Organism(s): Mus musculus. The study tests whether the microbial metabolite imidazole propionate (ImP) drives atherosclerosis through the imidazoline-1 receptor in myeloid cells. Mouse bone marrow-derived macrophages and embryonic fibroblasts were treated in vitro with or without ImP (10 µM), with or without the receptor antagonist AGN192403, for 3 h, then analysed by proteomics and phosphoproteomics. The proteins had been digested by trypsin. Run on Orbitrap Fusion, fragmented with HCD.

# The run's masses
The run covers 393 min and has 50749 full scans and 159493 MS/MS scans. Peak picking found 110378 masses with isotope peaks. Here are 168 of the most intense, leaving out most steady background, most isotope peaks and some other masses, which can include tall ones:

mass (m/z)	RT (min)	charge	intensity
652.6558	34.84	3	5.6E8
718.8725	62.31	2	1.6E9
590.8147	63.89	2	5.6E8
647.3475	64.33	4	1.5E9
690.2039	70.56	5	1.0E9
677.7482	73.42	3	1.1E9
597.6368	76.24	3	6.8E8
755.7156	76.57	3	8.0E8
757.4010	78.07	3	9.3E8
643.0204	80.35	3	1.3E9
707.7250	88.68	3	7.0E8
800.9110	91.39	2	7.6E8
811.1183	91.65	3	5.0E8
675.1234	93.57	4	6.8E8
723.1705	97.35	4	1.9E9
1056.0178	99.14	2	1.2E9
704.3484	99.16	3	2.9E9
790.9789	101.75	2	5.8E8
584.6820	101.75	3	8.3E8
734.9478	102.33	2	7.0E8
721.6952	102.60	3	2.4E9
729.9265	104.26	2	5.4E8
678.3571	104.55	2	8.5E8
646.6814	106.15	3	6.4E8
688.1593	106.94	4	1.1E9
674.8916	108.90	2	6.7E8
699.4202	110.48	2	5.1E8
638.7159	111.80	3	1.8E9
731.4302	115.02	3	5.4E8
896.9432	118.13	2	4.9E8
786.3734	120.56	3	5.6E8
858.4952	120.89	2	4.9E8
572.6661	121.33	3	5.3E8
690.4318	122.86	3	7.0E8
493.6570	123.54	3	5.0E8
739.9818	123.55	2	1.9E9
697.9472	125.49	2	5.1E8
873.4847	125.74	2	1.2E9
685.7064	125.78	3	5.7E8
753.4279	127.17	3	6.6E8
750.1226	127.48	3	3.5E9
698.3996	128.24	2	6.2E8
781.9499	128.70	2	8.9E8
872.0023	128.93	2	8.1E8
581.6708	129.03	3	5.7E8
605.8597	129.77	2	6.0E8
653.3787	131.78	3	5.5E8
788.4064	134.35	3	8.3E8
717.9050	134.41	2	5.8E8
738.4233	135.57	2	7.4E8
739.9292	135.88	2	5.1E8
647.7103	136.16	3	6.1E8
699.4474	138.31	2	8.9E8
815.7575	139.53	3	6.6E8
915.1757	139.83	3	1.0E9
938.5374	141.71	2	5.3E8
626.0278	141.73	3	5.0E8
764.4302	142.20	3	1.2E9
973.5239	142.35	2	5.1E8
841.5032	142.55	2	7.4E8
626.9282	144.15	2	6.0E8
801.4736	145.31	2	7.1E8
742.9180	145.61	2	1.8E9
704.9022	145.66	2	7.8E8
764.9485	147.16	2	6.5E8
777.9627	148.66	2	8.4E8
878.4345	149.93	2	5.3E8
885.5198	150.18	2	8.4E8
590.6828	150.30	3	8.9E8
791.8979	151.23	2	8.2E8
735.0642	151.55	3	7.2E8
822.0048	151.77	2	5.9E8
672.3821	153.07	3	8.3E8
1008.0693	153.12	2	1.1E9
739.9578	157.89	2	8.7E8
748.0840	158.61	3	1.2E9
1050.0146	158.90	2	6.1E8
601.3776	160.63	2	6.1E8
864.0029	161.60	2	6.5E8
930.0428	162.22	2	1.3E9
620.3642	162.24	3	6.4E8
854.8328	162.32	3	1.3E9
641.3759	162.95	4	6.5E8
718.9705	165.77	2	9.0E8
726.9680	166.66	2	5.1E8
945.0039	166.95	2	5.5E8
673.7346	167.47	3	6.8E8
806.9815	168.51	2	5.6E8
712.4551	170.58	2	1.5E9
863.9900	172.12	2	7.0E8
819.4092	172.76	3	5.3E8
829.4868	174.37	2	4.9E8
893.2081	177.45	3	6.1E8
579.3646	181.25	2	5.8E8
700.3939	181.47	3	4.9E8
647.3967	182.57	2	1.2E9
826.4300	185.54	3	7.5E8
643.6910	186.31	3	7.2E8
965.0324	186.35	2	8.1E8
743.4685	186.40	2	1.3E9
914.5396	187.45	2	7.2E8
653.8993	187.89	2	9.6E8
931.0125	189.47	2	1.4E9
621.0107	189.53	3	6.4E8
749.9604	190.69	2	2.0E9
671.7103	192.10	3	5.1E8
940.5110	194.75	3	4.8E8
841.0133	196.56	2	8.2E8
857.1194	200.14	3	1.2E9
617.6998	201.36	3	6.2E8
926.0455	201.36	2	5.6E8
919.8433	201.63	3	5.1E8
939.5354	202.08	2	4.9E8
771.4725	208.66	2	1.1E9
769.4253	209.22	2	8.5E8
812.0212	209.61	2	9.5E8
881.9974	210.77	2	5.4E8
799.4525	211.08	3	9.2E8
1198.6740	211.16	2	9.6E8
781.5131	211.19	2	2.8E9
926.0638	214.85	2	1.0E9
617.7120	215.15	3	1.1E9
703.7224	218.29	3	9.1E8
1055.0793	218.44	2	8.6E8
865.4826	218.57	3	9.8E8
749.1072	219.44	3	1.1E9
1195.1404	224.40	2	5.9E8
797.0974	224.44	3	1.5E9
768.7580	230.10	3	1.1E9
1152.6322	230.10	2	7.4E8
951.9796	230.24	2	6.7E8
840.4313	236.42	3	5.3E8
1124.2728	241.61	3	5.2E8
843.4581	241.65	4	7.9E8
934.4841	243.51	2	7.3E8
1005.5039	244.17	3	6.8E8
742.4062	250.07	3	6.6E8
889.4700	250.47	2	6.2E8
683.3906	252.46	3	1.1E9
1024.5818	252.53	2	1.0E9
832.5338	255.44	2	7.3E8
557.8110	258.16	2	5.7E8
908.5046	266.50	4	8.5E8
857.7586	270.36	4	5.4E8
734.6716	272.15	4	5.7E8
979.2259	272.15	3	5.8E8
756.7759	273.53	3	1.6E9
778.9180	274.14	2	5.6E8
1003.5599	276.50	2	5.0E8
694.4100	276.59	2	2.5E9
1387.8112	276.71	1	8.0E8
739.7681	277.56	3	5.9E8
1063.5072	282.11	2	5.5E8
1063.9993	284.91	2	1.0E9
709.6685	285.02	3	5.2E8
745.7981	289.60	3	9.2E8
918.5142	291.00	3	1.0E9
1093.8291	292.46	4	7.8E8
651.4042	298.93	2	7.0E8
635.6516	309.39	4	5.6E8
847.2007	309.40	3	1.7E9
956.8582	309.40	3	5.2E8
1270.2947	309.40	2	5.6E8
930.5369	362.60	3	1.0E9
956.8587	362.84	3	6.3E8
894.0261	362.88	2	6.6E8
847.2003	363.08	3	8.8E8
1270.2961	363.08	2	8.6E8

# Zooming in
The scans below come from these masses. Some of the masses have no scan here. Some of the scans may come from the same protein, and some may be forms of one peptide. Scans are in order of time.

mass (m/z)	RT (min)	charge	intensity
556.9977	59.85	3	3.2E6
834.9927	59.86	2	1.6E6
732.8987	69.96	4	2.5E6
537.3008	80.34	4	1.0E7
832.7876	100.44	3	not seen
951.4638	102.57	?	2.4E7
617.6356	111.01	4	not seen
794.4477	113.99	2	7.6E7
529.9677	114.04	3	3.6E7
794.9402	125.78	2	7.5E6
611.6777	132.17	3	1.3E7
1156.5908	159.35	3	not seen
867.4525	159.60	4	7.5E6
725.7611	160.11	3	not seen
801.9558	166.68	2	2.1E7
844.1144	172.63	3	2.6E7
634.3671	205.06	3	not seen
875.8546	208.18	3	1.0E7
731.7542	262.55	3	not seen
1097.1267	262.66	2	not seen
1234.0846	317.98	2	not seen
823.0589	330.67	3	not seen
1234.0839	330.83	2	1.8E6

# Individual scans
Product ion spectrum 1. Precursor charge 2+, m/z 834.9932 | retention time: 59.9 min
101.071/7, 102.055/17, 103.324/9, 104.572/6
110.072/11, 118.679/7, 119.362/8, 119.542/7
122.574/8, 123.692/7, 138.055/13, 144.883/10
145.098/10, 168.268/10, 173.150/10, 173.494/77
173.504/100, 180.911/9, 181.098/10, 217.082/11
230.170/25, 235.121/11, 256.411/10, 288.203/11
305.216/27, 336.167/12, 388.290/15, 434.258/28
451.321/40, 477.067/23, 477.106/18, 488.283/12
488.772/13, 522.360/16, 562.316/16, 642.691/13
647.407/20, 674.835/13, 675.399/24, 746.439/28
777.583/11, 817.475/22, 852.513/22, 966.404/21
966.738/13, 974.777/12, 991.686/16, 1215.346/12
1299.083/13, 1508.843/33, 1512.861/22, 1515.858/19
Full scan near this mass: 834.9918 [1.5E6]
Annotated peaks: 451.321 (y1 +K[TMTpro]) | 522.360 (y2 +A) | 852.513 (y5 +TQT) | 434.258 (b1 +[TMTpro]-E) | 562.316 (b3 +AG) | 675.399 (b4 +I) | 746.439 (b5 +A) | 817.475 (b6 +A) | 647.407 (a4) | 101.071 (imm(Q)) | 102.055 (imm(E)) | 305.216 (intact tag)
Interpretation: [TMTpro]-EAGIAATQTAK[TMTpro] (firm, 99%)

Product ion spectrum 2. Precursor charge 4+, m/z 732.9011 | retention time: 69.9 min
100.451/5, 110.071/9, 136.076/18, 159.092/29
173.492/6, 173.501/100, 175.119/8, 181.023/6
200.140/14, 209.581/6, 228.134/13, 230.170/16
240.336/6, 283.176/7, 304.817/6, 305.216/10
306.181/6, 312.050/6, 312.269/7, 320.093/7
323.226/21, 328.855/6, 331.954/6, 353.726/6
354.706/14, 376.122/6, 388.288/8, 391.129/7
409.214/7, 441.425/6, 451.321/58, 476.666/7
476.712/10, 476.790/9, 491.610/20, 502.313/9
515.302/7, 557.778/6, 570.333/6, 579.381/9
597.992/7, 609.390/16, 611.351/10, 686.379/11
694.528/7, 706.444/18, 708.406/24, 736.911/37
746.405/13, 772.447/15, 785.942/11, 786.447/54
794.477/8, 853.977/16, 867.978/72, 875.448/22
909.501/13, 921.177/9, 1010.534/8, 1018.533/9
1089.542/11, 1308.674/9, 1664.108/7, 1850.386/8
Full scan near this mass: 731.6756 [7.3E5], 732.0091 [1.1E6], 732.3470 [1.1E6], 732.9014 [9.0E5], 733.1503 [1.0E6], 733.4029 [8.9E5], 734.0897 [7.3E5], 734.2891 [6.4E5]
Annotated peaks: 451.321 (y1 +K[TMTpro]) | 579.381 (y2 +Q) | 794.477 (y4 +SQ) | 909.501 (y5 +D) | 502.313 (b3++ +[TMTpro]-HK[TMTpro]E) | 708.406 (b9++) | 736.911 (b10++ +G) | 491.610 (b10+++) | 786.447 (b11++ +V) | 867.978 (b12++ +Y) | 110.071 (imm(H)) | 136.076 (imm(Y)) | 159.092 (imm(W)) | 305.216 (intact tag)
Interpretation: [TMTpro]-HK[TMTpro]EPSGGGGGVYWVDSQQK[TMTpro] (firm, 99%)

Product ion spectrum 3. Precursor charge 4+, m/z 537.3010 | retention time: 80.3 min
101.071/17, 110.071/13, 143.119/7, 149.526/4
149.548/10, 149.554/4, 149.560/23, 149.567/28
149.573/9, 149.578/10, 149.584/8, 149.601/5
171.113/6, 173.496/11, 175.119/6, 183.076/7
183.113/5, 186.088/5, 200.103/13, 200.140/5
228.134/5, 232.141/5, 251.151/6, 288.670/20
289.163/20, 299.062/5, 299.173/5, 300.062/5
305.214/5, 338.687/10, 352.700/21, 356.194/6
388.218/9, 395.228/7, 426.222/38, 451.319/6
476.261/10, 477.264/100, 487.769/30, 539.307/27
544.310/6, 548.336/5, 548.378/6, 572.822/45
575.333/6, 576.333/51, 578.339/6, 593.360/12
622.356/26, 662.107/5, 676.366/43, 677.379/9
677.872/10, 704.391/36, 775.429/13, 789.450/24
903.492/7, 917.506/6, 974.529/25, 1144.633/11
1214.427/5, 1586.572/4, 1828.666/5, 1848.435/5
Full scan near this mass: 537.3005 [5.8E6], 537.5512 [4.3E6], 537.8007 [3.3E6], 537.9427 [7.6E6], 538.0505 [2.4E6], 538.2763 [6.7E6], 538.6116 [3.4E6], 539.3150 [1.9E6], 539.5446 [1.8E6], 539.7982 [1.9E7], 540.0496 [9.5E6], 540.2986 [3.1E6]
Annotated peaks: 175.119 (y1 +R) | 232.141 (y2 +G) | 289.163 (y3 +G) | 426.222 (y4 +H) | 539.307 (y5 +L) | 676.366 (y6 +H) | 338.687 (y6++) | 789.450 (y7 +L) | 395.228 (y7++) | 917.506 (y8 +Q) | 974.529 (y9 +G) | 487.769 (y9++) | 544.310 (y10++ +L) | 1144.633 (y11 +G) | 572.822 (y11++) | 622.356 (y12++ +V) | 477.264 (b2 +[TMTpro]-GD) | 576.333 (b3 +V) | 704.391 (b4 +Q) | 775.429 (b5 +A) | 903.492 (b6 +Q) | 677.872 (y13-NH3++) | 548.336 (a3) | 143.119 (int GL-CO) | 171.113 (int GL) | 186.088 (int GQ) | 200.103 (int QA) | 200.140 (int VQ-CO) | 228.134 (int VQ) | 251.151 (int LH) | 299.173 (int VQA) | 356.194 (int AQVG) | 101.071 (imm(Q)) | 110.071 (imm(H)) | 305.214 (intact tag)
Interpretation: [TMTpro]-GDVQAQVGLGQLHLHGGR (firm, 99%)

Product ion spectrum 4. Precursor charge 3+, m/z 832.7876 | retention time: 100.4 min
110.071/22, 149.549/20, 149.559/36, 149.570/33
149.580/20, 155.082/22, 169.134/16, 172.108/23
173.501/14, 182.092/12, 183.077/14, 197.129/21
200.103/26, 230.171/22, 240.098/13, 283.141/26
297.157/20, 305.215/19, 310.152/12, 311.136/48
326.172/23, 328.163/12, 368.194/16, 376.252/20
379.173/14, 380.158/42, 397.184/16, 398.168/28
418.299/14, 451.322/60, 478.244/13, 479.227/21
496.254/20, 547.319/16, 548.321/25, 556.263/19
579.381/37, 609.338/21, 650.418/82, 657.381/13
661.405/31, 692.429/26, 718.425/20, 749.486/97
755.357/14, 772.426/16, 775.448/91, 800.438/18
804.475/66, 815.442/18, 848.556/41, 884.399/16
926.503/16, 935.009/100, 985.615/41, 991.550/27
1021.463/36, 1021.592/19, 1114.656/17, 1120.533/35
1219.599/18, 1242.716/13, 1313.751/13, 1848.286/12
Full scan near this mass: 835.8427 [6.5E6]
Annotated peaks: -
Interpretation: unknown

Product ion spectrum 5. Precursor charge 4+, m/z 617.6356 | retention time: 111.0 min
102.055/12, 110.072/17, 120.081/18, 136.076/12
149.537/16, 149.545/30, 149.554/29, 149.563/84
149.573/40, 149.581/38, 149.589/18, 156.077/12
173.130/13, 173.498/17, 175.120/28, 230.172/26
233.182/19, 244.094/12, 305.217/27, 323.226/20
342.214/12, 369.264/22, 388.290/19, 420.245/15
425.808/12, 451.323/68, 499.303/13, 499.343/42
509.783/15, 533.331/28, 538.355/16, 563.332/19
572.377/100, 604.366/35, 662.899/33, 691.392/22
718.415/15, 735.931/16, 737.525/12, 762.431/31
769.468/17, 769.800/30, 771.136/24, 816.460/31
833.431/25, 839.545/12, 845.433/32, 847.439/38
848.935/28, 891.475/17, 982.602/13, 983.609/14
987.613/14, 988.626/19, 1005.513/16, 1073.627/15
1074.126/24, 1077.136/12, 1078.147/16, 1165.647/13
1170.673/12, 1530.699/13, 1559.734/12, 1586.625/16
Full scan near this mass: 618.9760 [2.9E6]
Annotated peaks: 451.323 (y1 +K[TMTpro]) | 572.377 (y4++ +PYK[TMTpro]) | 735.931 (y7++ +PDD) | 737.525 (b1 +[TMTpro]-K[TMTpro]) | 369.264 (b1++) | 425.808 (b2++ +L) | 499.343 (b3++ +F) | 662.899 (b6++ +PDD) | 120.081 (imm(F)) | 136.076 (imm(Y)) | 305.217 (intact tag)
Interpretation: [TMTpro]-K[TMTpro]LFPDDPYK[TMTpro]K[TMTpro] (good, 90%)

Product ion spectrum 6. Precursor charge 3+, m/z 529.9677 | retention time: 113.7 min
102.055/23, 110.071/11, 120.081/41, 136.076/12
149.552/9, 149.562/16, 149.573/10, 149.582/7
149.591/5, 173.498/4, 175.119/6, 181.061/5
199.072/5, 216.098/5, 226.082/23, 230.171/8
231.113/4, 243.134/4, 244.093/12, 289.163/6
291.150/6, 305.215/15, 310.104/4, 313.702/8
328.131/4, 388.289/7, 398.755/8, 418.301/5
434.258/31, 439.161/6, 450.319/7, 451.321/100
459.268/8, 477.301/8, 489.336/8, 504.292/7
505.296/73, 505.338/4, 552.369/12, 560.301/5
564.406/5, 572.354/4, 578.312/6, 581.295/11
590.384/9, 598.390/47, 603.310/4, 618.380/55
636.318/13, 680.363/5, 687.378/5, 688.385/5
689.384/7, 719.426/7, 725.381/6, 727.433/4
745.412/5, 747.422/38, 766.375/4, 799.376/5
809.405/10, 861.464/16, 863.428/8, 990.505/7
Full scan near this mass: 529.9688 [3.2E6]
Annotated peaks: 451.321 (y1 +K[TMTpro]) | 598.390 (y2 +F) | 727.433 (y3 +E) | 434.258 (b1 +[TMTpro]-E) | 505.296 (b2 +A) | 618.380 (b3 +L) | 747.422 (b4 +E) | 861.464 (b5 +N) | 990.505 (b6 +E) | 477.301 (a2) | 590.384 (a3) | 719.426 (a4) | 216.098 (int EN-CO) | 226.082 (int EN-H2O) | 243.134 (int LE) | 244.093 (int EN) | 102.055 (imm(E)) | 120.081 (imm(F)) | 305.215 (intact tag)
Interpretation: [TMTpro]-EALENEFK[TMTpro] (firm, 99%)

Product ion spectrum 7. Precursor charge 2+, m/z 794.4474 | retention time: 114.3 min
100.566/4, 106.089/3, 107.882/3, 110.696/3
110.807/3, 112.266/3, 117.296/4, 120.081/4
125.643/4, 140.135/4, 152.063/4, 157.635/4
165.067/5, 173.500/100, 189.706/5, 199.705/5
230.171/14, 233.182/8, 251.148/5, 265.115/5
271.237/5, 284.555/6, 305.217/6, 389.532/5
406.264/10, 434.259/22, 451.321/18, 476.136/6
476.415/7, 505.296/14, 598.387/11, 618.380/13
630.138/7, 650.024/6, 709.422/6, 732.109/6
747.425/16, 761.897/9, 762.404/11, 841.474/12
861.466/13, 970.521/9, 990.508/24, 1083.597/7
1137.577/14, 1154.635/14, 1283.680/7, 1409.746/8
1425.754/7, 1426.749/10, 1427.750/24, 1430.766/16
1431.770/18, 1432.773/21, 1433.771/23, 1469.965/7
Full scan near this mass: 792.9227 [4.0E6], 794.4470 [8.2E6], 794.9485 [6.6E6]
The same neutral mass as scan 6, in a different charge state. Recurring here: scan 6's b1, b2, b3, b4, b5, b6, y1 and y2.
Annotated peaks: 451.321 (y1 +K[TMTpro]) | 598.387 (y2 +F) | 841.474 (y4 +NE) | 970.521 (y5 +E) | 1083.597 (y6 +L) | 1154.635 (y7 +A) | 434.259 (b1 +[TMTpro]-E) | 505.296 (b2 +A) | 618.380 (b3 +L) | 747.425 (b4 +E) | 861.466 (b5 +N) | 990.508 (b6 +E) | 1137.577 (b7 +F) | 709.422 (y3-H2O) | 406.264 (a1) | 120.081 (imm(F)) | 305.217 (intact tag)
Interpretation: [TMTpro]-EALENEFK[TMTpro] (firm, 99%)

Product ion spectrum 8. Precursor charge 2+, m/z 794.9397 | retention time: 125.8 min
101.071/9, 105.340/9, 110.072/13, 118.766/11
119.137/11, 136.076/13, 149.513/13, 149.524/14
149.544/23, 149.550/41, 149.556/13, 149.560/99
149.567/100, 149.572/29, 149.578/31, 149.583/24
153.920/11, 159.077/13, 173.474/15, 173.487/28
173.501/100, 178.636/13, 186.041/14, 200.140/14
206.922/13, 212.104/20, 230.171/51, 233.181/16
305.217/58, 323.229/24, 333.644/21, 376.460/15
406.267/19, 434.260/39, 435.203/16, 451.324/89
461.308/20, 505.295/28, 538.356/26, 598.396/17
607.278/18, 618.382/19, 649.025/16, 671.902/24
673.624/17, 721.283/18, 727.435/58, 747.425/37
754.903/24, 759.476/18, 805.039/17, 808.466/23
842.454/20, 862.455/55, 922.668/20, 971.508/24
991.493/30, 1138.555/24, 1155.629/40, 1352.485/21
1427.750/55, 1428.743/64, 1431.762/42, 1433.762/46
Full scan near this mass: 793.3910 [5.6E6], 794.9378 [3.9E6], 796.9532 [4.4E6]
Against scan 6, the neutral mass is about 0.98 Da heavier. Shared peaks include scan 6's b1, b2, b3, b4, y1, y2 and y3. Shifted by that mass: scan 6's b5 to 862.455, b6 to 991.493.
Annotated peaks: 451.324 (y1 +K[TMTpro]) | 598.396 (y2 +F) | 727.435 (y3 +E) | 842.454 (y4 +N[Deamidated]) | 971.508 (y5 +E) | 1155.629 (y7 +AL) | 434.260 (b1 +[TMTpro]-E) | 505.295 (b2 +A) | 618.382 (b3 +L) | 747.425 (b4 +E) | 862.455 (b5 +N[Deamidated]) | 991.493 (b6 +E) | 1138.555 (b7 +F) | 406.267 (a1) | 305.217 (intact tag)
Interpretation: [TMTpro]-EALEN[Deamidated]EFK[TMTpro] (firm, 99%)

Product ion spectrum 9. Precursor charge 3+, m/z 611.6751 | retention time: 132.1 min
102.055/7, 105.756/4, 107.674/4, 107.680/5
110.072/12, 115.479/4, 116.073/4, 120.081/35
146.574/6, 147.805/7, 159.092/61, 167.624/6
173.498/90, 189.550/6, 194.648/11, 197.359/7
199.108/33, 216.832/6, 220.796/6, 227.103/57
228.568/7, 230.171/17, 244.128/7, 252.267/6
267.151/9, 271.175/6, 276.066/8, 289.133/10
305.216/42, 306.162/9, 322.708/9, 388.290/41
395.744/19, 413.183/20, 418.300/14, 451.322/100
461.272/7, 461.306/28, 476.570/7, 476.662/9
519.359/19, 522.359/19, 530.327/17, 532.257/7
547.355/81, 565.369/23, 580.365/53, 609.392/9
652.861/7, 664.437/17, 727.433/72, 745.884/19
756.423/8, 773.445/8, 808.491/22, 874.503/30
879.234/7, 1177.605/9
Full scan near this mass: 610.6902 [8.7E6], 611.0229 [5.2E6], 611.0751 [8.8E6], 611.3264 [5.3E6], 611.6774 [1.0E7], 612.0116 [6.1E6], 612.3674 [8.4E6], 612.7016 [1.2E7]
Annotated peaks: 451.322 (y1 +K[TMTpro]) | 580.365 (y2 +E) | 727.433 (y3 +F) | 874.503 (y4 +F) | 547.355 (b2 +NK[TMTpro]) | 322.708 (b3++ +P) | 773.445 (b4 +E) | 530.327 (b2-NH3) | 756.423 (b4-NH3) | 519.359 (a2) | 199.108 (int PE-CO) | 227.103 (int PE) | 413.183 (int PEW) | 102.055 (imm(E)) | 120.081 (imm(F)) | 159.092 (imm(W)) | 305.216 (intact tag)
Interpretation: NK[TMTpro]PEWFFEK[TMTpro] (firm, 99%)

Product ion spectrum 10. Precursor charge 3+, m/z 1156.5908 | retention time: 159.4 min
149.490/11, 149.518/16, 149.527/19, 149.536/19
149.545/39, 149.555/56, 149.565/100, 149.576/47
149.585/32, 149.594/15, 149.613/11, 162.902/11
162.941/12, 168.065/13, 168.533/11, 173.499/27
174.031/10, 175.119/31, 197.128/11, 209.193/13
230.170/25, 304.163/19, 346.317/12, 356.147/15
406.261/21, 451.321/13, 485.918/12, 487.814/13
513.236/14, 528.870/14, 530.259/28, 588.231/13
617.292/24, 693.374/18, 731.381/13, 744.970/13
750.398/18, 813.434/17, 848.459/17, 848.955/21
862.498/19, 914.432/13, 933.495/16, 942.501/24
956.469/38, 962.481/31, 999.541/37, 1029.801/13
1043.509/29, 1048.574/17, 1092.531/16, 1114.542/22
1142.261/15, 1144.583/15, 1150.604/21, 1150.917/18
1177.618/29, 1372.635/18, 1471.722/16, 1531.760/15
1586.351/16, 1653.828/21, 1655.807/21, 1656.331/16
Annotated peaks: 175.119 (y1 +R) | 304.163 (y2 +E) | 530.259 (y4 +PE) | 617.292 (y5 +S) | 956.469 (y8 +PEL) | 1043.509 (y9 +S) | 1114.542 (y10 +A) | 1372.635 (y12 +Q[Deamidated]E) | 1531.760 (y26++) | 406.261 (b1 +[TMTpro]-T) | 693.374 (b4 +SEA) | 750.398 (b5 +G) | 962.481 (b7 +PD) | 848.459 (b11++) | 942.501 (b13++ +ST) | 1048.574 (b15++ +LV) | 1177.618 (b17++ +Q[Deamidated]E) | 513.236 (y4-NH3) | 933.495 (b13-H2O++) | 1150.917 (parent-NH3+++) | 356.147 (int PEE) | 848.955 (b11++ 13C)
Interpretation: [TMTpro]-TSEAGPDK[TMTpro]ETASTLVQ[Deamidated]EASPELSPEER (good, 95%)

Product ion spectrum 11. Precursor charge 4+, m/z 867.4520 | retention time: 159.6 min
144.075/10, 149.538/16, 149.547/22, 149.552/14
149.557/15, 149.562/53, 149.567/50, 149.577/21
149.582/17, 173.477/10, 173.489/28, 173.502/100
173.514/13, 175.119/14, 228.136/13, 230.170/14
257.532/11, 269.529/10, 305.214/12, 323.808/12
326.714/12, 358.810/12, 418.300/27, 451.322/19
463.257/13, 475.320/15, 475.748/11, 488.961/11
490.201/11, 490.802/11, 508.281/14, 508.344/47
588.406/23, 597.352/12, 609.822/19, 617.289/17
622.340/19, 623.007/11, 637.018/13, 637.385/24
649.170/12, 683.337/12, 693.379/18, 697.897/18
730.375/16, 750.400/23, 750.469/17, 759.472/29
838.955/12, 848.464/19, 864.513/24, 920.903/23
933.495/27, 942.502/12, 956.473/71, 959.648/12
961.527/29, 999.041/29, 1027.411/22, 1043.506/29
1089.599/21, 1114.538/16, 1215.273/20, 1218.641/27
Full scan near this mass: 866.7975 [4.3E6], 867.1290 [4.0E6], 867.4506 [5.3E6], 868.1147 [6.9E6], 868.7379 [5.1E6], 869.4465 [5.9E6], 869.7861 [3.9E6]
Compared with scan 10, this peptide measures about 0.97 Da lighter. Shared peaks include that scan's b5, b11++, b13++, y1, y5, y8, y9 and y10.
Annotated peaks: 175.119 (y1 +R) | 617.289 (y5) | 730.375 (y6 +L) | 956.473 (y8 +PE) | 1043.506 (y9 +S) | 1114.538 (y10 +A) | 622.340 (b3 +[TMTpro]-TSE) | 693.379 (b4 +A) | 750.400 (b5 +G) | 697.897 (b8++ +PDK[TMTpro]) | 848.464 (b11++ +ETA) | 942.502 (b13++ +ST) | 999.041 (b14++ +L) | 933.495 (b13-H2O++) | 305.214 (intact tag)
Interpretation: [TMTpro]-TSEAGPDK[TMTpro]ETASTLVQEASPELSPEER (good, 90%)

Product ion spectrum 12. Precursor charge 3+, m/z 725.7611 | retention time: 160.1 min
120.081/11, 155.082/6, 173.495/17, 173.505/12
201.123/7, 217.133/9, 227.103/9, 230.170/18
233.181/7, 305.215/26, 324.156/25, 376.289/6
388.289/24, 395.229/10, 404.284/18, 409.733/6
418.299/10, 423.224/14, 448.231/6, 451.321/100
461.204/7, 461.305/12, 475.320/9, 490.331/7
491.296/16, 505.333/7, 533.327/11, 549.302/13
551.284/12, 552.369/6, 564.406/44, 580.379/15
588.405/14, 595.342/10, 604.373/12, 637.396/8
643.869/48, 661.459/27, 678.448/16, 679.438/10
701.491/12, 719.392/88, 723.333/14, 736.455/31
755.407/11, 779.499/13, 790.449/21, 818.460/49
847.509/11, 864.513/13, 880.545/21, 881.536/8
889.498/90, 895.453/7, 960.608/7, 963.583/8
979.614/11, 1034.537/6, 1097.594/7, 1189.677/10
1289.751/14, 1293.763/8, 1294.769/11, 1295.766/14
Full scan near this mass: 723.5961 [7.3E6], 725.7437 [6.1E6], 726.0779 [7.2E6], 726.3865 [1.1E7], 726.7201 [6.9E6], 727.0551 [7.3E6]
Annotated peaks: 451.321 (y1 +K[TMTpro]) | 564.406 (y2 +L) | 678.448 (y3 +N) | 779.499 (y4 +T) | 880.545 (y5 +T) | 979.614 (y6 +V) | 1294.769 (y9 +TDV) | 580.379 (b2 +FK[TMTpro]) | 637.396 (b3 +G) | 1097.594 (b7) | 549.302 (b7++) | 461.204 (int PFTD) | 120.081 (imm(F)) | 305.215 (intact tag) | 1295.766 (y9 13C)
Interpretation: FK[TMTpro]GPFTDVVTTNLK[TMTpro] (firm, 99%)

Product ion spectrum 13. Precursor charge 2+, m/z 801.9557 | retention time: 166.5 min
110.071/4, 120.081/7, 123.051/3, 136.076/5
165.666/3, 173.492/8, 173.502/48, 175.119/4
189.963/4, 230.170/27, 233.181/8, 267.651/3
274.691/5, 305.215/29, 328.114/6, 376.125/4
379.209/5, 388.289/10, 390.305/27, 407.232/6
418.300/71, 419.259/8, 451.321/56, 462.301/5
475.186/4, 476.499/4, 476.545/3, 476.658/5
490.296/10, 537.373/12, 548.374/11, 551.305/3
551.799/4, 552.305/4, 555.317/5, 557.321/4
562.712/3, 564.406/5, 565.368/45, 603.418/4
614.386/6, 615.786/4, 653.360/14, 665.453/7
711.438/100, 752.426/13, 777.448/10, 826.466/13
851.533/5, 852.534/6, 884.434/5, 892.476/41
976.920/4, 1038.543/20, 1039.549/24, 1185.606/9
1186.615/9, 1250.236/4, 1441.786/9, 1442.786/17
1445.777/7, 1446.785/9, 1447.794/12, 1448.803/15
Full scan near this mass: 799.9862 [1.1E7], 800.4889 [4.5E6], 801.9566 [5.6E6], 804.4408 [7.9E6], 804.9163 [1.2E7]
Annotated peaks: 451.321 (y1 +K[TMTpro]) | 614.386 (y2 +Y) | 711.438 (y3 +P) | 826.466 (y4 +D) | 1038.543 (y6 +PD) | 1185.606 (y7 +F) | 418.300 (b1 +[TMTpro]-L) | 565.368 (b2 +F) | 777.448 (b4 +PD) | 892.476 (b5 +D) | 390.305 (a1) | 537.373 (a2) | 328.114 (int PDD) | 475.186 (int FPDD) | 120.081 (imm(F)) | 136.076 (imm(Y)) | 305.215 (intact tag) | 1186.615 (y7 13C)
Interpretation: [TMTpro]-LFPDDPYK[TMTpro] (firm, 99%)
Apparently also in the isolation window: [TMTpro]-NAYVWTLK[TMTpro], charge 2, m/z 801.98; its peaks: 490.296 (b2) | 564.406 (y2) | 653.360 (b3) | 665.453 (y3) | 752.426 (b4) | 851.533 (y4) | 1039.549 (b6)

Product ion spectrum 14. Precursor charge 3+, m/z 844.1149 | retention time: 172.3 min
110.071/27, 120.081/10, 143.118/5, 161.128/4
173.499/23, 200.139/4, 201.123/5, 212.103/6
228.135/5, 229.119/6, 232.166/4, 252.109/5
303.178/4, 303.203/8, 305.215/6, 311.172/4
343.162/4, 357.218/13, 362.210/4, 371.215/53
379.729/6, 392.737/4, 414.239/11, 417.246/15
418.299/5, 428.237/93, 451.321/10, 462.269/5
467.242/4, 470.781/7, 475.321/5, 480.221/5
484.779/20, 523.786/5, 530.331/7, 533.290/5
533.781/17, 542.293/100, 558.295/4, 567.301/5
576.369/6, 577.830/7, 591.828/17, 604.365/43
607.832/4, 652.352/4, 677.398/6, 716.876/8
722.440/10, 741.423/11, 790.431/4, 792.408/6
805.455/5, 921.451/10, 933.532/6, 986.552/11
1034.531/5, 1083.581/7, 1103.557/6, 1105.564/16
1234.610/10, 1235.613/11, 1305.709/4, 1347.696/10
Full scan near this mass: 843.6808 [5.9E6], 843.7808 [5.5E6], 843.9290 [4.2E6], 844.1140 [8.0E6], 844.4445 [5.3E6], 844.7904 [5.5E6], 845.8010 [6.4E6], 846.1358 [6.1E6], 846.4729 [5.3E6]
Annotated peaks: 451.321 (y1 +K[TMTpro]) | 722.440 (y4 +PSS) | 933.532 (y6 +PN) | 792.408 (b4) | 921.451 (b5 +E) | 1034.531 (b6 +I) | 1103.557 (b7-H2O) | 120.081 (imm(F)) | 305.215 (intact tag)
Interpretation: [TMTpro]-TQEEEISFLESPNPSSK[TMTpro] (good, 90%)

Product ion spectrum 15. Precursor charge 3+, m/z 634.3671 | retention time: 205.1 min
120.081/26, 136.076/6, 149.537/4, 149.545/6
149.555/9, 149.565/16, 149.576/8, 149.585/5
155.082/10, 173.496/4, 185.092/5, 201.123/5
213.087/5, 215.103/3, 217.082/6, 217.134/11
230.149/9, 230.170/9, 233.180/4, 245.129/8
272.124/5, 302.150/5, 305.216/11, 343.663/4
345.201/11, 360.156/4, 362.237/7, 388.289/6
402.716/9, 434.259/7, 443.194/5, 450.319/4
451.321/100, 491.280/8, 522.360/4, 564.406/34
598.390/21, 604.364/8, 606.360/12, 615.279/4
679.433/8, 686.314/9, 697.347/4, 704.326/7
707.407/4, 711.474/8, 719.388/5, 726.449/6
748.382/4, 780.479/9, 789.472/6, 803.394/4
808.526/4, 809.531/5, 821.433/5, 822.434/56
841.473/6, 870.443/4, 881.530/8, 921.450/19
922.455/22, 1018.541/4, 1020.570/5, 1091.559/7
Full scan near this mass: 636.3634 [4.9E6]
Annotated peaks: 451.321 (y1 +K[TMTpro]) | 564.406 (y2 +L) | 679.433 (y3 +N[Deamidated]) | 780.479 (y4 +T) | 881.530 (y5 +T) | 362.237 (b1 +[TMTpro]-G) | 606.360 (b3 +PF) | 707.407 (b4 +T) | 822.434 (b5 +D) | 1020.570 (b7 +VV) | 201.123 (int VT) | 215.103 (int DV) | 217.082 (int TD) | 217.134 (int PF-CO) | 245.129 (int PF) | 120.081 (imm(F)) | 305.216 (intact tag)
Interpretation: [TMTpro]-GPFTDVVTTN[Deamidated]LK[TMTpro] (firm, 99%)

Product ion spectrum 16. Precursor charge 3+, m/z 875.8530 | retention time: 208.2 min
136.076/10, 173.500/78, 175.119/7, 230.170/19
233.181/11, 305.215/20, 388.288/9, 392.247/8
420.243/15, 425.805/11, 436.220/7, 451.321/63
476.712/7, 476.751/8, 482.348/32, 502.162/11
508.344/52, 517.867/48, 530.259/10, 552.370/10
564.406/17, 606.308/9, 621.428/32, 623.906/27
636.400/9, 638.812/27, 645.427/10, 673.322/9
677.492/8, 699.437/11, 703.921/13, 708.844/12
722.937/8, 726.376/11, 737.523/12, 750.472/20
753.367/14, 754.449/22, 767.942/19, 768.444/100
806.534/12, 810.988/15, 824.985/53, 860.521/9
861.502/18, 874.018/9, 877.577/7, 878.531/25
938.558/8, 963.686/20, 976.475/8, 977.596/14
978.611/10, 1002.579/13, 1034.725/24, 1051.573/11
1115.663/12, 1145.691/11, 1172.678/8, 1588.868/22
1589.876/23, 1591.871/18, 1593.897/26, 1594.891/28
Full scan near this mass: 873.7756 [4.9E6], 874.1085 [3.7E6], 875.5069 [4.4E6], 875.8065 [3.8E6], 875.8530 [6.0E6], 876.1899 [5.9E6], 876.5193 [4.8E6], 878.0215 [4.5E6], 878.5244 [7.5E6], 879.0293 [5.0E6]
Annotated peaks: 451.321 (y1 +K[TMTpro]) | 508.344 (y2 +G) | 621.428 (y3 +L) | 750.472 (y4 +E) | 878.531 (y5 +Q) | 977.596 (y6 +V) | 737.523 (b1 +[TMTpro]-K[TMTpro]) | 425.805 (b2++ +L) | 963.686 (b3 +L) | 482.348 (b3++) | 1034.725 (b4 +A) | 517.867 (b4++) | 623.906 (b6++ +PD) | 703.921 (b7++ +C[Carbamidomethyl]) | 768.444 (b8++ +E) | 824.985 (b9++ +I) | 938.558 (b11++ +VQ) | 860.521 (y5-H2O) | 861.502 (y5-NH3) | 502.162 (int PDC[Carbamidomethyl]E) | 305.215 (intact tag)
Interpretation: [TMTpro]-K[TMTpro]LLAPDC[Carbamidomethyl]EIVQELGK[TMTpro] (firm, 99%)

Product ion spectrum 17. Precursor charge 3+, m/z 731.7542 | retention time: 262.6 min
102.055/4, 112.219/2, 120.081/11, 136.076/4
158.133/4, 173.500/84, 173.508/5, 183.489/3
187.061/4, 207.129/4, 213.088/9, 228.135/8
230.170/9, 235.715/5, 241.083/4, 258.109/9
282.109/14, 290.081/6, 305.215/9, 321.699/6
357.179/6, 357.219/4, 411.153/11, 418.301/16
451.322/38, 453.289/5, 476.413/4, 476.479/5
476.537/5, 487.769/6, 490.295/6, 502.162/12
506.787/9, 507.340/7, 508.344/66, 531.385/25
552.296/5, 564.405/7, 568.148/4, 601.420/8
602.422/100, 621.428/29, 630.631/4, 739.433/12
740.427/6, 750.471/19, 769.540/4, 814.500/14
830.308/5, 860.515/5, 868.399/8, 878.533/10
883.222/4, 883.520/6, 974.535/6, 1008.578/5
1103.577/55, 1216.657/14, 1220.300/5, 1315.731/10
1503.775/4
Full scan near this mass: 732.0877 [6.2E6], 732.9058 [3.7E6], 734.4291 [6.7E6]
Against scan 16, the neutral mass is about 432.30 Da lighter. Shared peaks include scan 16's y1, y2, y3, y4 and y5. Shifted by that mass: scan 16's b3 to 531.385 (b2 here), b4 to 602.422 (b3 here).
Annotated peaks: 451.322 (y1 +K[TMTpro]) | 508.344 (y2 +G) | 621.428 (y3 +L) | 750.471 (y4 +E) | 878.533 (y5 +Q) | 418.301 (b1 +[TMTpro]-L) | 531.385 (b2 +L) | 602.422 (b3 +A) | 814.500 (b5 +PD) | 974.535 (b6 +C[Carbamidomethyl]) | 1103.577 (b7 +E) | 1216.657 (b8 +I) | 1315.731 (b9 +V) | 860.515 (y5-H2O) | 213.088 (int PD) | 228.135 (int VQ) | 258.109 (int QE) | 290.081 (int C[Carbamidomethyl]E) | 357.179 (int VQE) | 502.162 (int PDC[Carbamidomethyl]E) | 102.055 (imm(E)) | 305.215 (intact tag)
Interpretation: [TMTpro]-LLAPDC[Carbamidomethyl]EIVQELGK[TMTpro] (firm, 99%)

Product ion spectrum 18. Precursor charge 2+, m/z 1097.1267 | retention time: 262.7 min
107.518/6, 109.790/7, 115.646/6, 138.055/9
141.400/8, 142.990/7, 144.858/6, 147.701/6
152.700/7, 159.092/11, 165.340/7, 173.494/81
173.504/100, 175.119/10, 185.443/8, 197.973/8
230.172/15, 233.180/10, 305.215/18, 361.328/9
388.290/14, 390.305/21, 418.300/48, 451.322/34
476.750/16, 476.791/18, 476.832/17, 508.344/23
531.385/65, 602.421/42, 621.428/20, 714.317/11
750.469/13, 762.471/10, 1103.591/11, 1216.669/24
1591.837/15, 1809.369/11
The same neutral mass as scan 17, at another charge and at about the same time. The peaks in common include scan 17's b1, b2, b3, b8, y1, y2, y3 and y4.
Annotated peaks: 451.322 (y1 +K[TMTpro]) | 508.344 (y2 +G) | 621.428 (y3 +L) | 750.469 (y4 +E) | 1591.837 (y11) | 418.300 (b1 +[TMTpro]-L) | 531.385 (b2 +L) | 602.421 (b3 +A) | 1216.669 (b8) | 390.305 (a1) | 714.317 (int PDC[Carbamidomethyl]EIV) | 305.215 (intact tag)
Interpretation: [TMTpro]-LLAPDC[Carbamidomethyl]EIVQELGK[TMTpro] (firm, 99%)

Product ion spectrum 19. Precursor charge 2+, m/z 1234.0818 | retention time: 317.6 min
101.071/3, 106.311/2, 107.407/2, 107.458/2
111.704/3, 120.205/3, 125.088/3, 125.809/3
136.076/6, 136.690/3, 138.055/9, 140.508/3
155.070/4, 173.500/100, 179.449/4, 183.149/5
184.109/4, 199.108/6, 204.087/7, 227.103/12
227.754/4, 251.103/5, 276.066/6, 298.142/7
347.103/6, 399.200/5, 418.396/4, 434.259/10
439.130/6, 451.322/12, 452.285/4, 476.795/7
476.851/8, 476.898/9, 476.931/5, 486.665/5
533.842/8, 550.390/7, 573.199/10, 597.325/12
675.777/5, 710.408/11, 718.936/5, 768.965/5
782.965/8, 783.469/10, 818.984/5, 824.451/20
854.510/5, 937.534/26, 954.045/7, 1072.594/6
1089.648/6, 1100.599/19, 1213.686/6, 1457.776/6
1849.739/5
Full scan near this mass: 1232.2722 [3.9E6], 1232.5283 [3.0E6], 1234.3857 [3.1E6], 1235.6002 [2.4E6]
Annotated peaks: 434.259 (b1 +[TMTpro]-E) | 597.325 (b2 +Y) | 710.408 (b3 +L) | 824.451 (b4 +N) | 937.534 (b5 +L) | 1100.599 (b6 +Y) | 1213.686 (b7 +L) | 298.142 (int PEA) | 347.103 (int AC[Carbamidomethyl]D) | 439.130 (int C[Carbamidomethyl]DY) | 573.199 (int PEAC[Carbamidomethyl]D) | 101.071 (imm(Q)) | 136.076 (imm(Y))
Interpretation: [TMTpro]-EYLNLYLQDSPEAC[Carbamidomethyl]DYGL (good, 90%)

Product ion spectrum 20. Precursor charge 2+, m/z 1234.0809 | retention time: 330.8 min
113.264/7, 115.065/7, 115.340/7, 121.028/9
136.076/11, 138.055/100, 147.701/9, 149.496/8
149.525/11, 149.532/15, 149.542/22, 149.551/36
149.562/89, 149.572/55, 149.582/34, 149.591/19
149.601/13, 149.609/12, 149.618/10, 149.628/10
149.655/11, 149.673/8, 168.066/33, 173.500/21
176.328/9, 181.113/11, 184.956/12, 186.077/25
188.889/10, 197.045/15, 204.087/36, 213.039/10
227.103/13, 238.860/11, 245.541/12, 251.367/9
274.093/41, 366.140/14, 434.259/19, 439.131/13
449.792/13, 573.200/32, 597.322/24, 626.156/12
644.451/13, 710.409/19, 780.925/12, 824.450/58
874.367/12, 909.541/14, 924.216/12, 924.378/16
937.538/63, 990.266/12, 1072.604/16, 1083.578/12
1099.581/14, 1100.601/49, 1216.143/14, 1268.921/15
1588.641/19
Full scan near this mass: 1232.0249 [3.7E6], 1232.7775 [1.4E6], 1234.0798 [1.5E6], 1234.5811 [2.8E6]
Same precursor as scan 19, but 13 min later. Shared peaks include scan 19's b1, b2, b3, b4, b5 and b6.
Annotated peaks: 924.378 (y8) | 434.259 (b1 +[TMTpro]-E) | 597.322 (b2 +Y) | 710.409 (b3 +L) | 824.450 (b4 +N) | 937.538 (b5 +L) | 1100.601 (b6 +Y) | 1083.578 (b6-NH3) | 909.541 (a5) | 1072.604 (a6) | 439.131 (int C[Carbamidomethyl]DY) | 573.200 (int PEAC[Carbamidomethyl]D) | 136.076 (imm(Y))
Interpretation: [TMTpro]-EYLNLYLQDSPEAC[Carbamidomethyl]DYGL (good, 90%)

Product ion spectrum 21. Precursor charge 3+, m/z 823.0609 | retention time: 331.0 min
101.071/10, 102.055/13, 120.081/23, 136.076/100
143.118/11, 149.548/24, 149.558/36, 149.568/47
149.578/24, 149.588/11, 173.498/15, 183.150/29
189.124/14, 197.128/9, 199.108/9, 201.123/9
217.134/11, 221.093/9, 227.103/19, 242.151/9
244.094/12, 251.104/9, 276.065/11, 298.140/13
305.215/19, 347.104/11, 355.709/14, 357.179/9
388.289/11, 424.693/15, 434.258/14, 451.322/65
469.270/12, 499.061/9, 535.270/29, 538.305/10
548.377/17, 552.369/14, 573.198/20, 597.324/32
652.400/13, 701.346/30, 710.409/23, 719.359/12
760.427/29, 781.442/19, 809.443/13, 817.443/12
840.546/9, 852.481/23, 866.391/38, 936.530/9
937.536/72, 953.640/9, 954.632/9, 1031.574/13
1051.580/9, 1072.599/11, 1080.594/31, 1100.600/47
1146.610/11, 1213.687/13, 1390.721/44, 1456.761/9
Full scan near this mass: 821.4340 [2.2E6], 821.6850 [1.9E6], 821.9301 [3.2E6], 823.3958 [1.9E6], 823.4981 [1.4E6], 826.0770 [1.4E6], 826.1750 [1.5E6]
The same neutral mass as scan 19, in a different charge state, but 13 min later. Recurring here: that scan's b1, b2, b3, b5, b6 and b7.
Annotated peaks: 189.124 (y2 +GL) | 434.258 (b1 +[TMTpro]-E) | 597.324 (b2 +Y) | 710.409 (b3 +L) | 937.536 (b5 +NL) | 1100.600 (b6 +Y) | 1213.687 (b7 +L) | 1456.761 (b9 +QD) | 1072.599 (a6) | 298.140 (int PEA) | 347.104 (int AC[Carbamidomethyl]D) | 357.179 (int LQD) | 573.198 (int PEAC[Carbamidomethyl]D) | 101.071 (imm(Q)) | 102.055 (imm(E)) | 136.076 (imm(Y)) | 305.215 (intact tag)
Interpretation: [TMTpro]-EYLNLYLQDSPEAC[Carbamidomethyl]DYGL (good, 90%)

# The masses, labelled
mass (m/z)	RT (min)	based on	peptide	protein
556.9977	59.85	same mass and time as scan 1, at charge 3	[TMTpro]-EAGIAATQTAK[TMTpro]	Chlsn
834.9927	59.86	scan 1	[TMTpro]-EAGIAATQTAK[TMTpro]	Chlsn
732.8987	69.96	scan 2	[TMTpro]-HK[TMTpro]EPSGGGGGVYWVDSQQK[TMTpro]	Exosc3
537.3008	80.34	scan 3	[TMTpro]-GDVQAQVGLGQLHLHGGR	Sel1l
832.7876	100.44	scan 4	unassigned	-
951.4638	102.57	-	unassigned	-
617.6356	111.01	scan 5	[TMTpro]-K[TMTpro]LFPDDPYK[TMTpro]K[TMTpro]	Gsto1
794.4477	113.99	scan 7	[TMTpro]-EALENEFK[TMTpro]	Gsto1
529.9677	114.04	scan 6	[TMTpro]-EALENEFK[TMTpro]	Gsto1
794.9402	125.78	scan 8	[TMTpro]-EALEN[Deamidated]EFK[TMTpro]	Gsto1
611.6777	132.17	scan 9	NK[TMTpro]PEWFFEK[TMTpro]	Gsto1
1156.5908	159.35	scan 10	[TMTpro]-TSEAGPDK[TMTpro]ETASTLVQ[Deamidated]EASPELSPEER	Chlsn
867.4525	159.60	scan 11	[TMTpro]-TSEAGPDK[TMTpro]ETASTLVQEASPELSPEER	Chlsn
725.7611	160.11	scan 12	FK[TMTpro]GPFTDVVTTNLK[TMTpro]	Vapa
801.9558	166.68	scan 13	[TMTpro]-LFPDDPYK[TMTpro]	Gsto1
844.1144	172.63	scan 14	[TMTpro]-TQEEEISFLESPNPSSK[TMTpro]	Sel1l
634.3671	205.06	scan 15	[TMTpro]-GPFTDVVTTN[Deamidated]LK[TMTpro]	Vapa (or a close relative)
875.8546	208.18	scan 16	[TMTpro]-K[TMTpro]LLAPDC[Carbamidomethyl]EIVQELGK[TMTpro]	Exosc3
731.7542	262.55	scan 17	[TMTpro]-LLAPDC[Carbamidomethyl]EIVQELGK[TMTpro]	Exosc3
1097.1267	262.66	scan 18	[TMTpro]-LLAPDC[Carbamidomethyl]EIVQELGK[TMTpro]	Exosc3
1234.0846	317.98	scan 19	[TMTpro]-EYLNLYLQDSPEAC[Carbamidomethyl]DYGL	Gsto1
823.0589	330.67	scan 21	[TMTpro]-EYLNLYLQDSPEAC[Carbamidomethyl]DYGL	Gsto1
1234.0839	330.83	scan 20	[TMTpro]-EYLNLYLQDSPEAC[Carbamidomethyl]DYGL	Gsto1

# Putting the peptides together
- Scans 1, 10 and 11: 2 peptides of Cholesin (Chlsn, Q9CXL3). These scans cover residues 30-56 and 77-87 of its 195 residues.
- Scans 2, 16, 17 and 18: 3 peptides of Exosome complex component RRP40 (Exosc3, Q7TQK4). These scans cover residues 88-106 and 208-222 of its 274 residues.
- Scans 3 and 14: 2 peptides of Protein sel-1 homolog 1 (Sel1l, Q9Z2G6). These scans cover residues 82-98 and 367-384 of its 790 residues.
- Scans 5, 6, 7, 8, 9, 13, 19, 20 and 21: 5 peptides of Glutathione S-transferase omega-1 (Gsto1, O09131). These scans cover residues 58-66, 101-110, 144-151 and 223-240 of its 240 residues.
- Scans 12 and 15: 2 peptides of Vesicle-associated membrane protein-associated protein A (Vapa, Q9WV55). These scans cover residues 25-38 of its 249 residues. 1 of the peptides could also come from a close relative.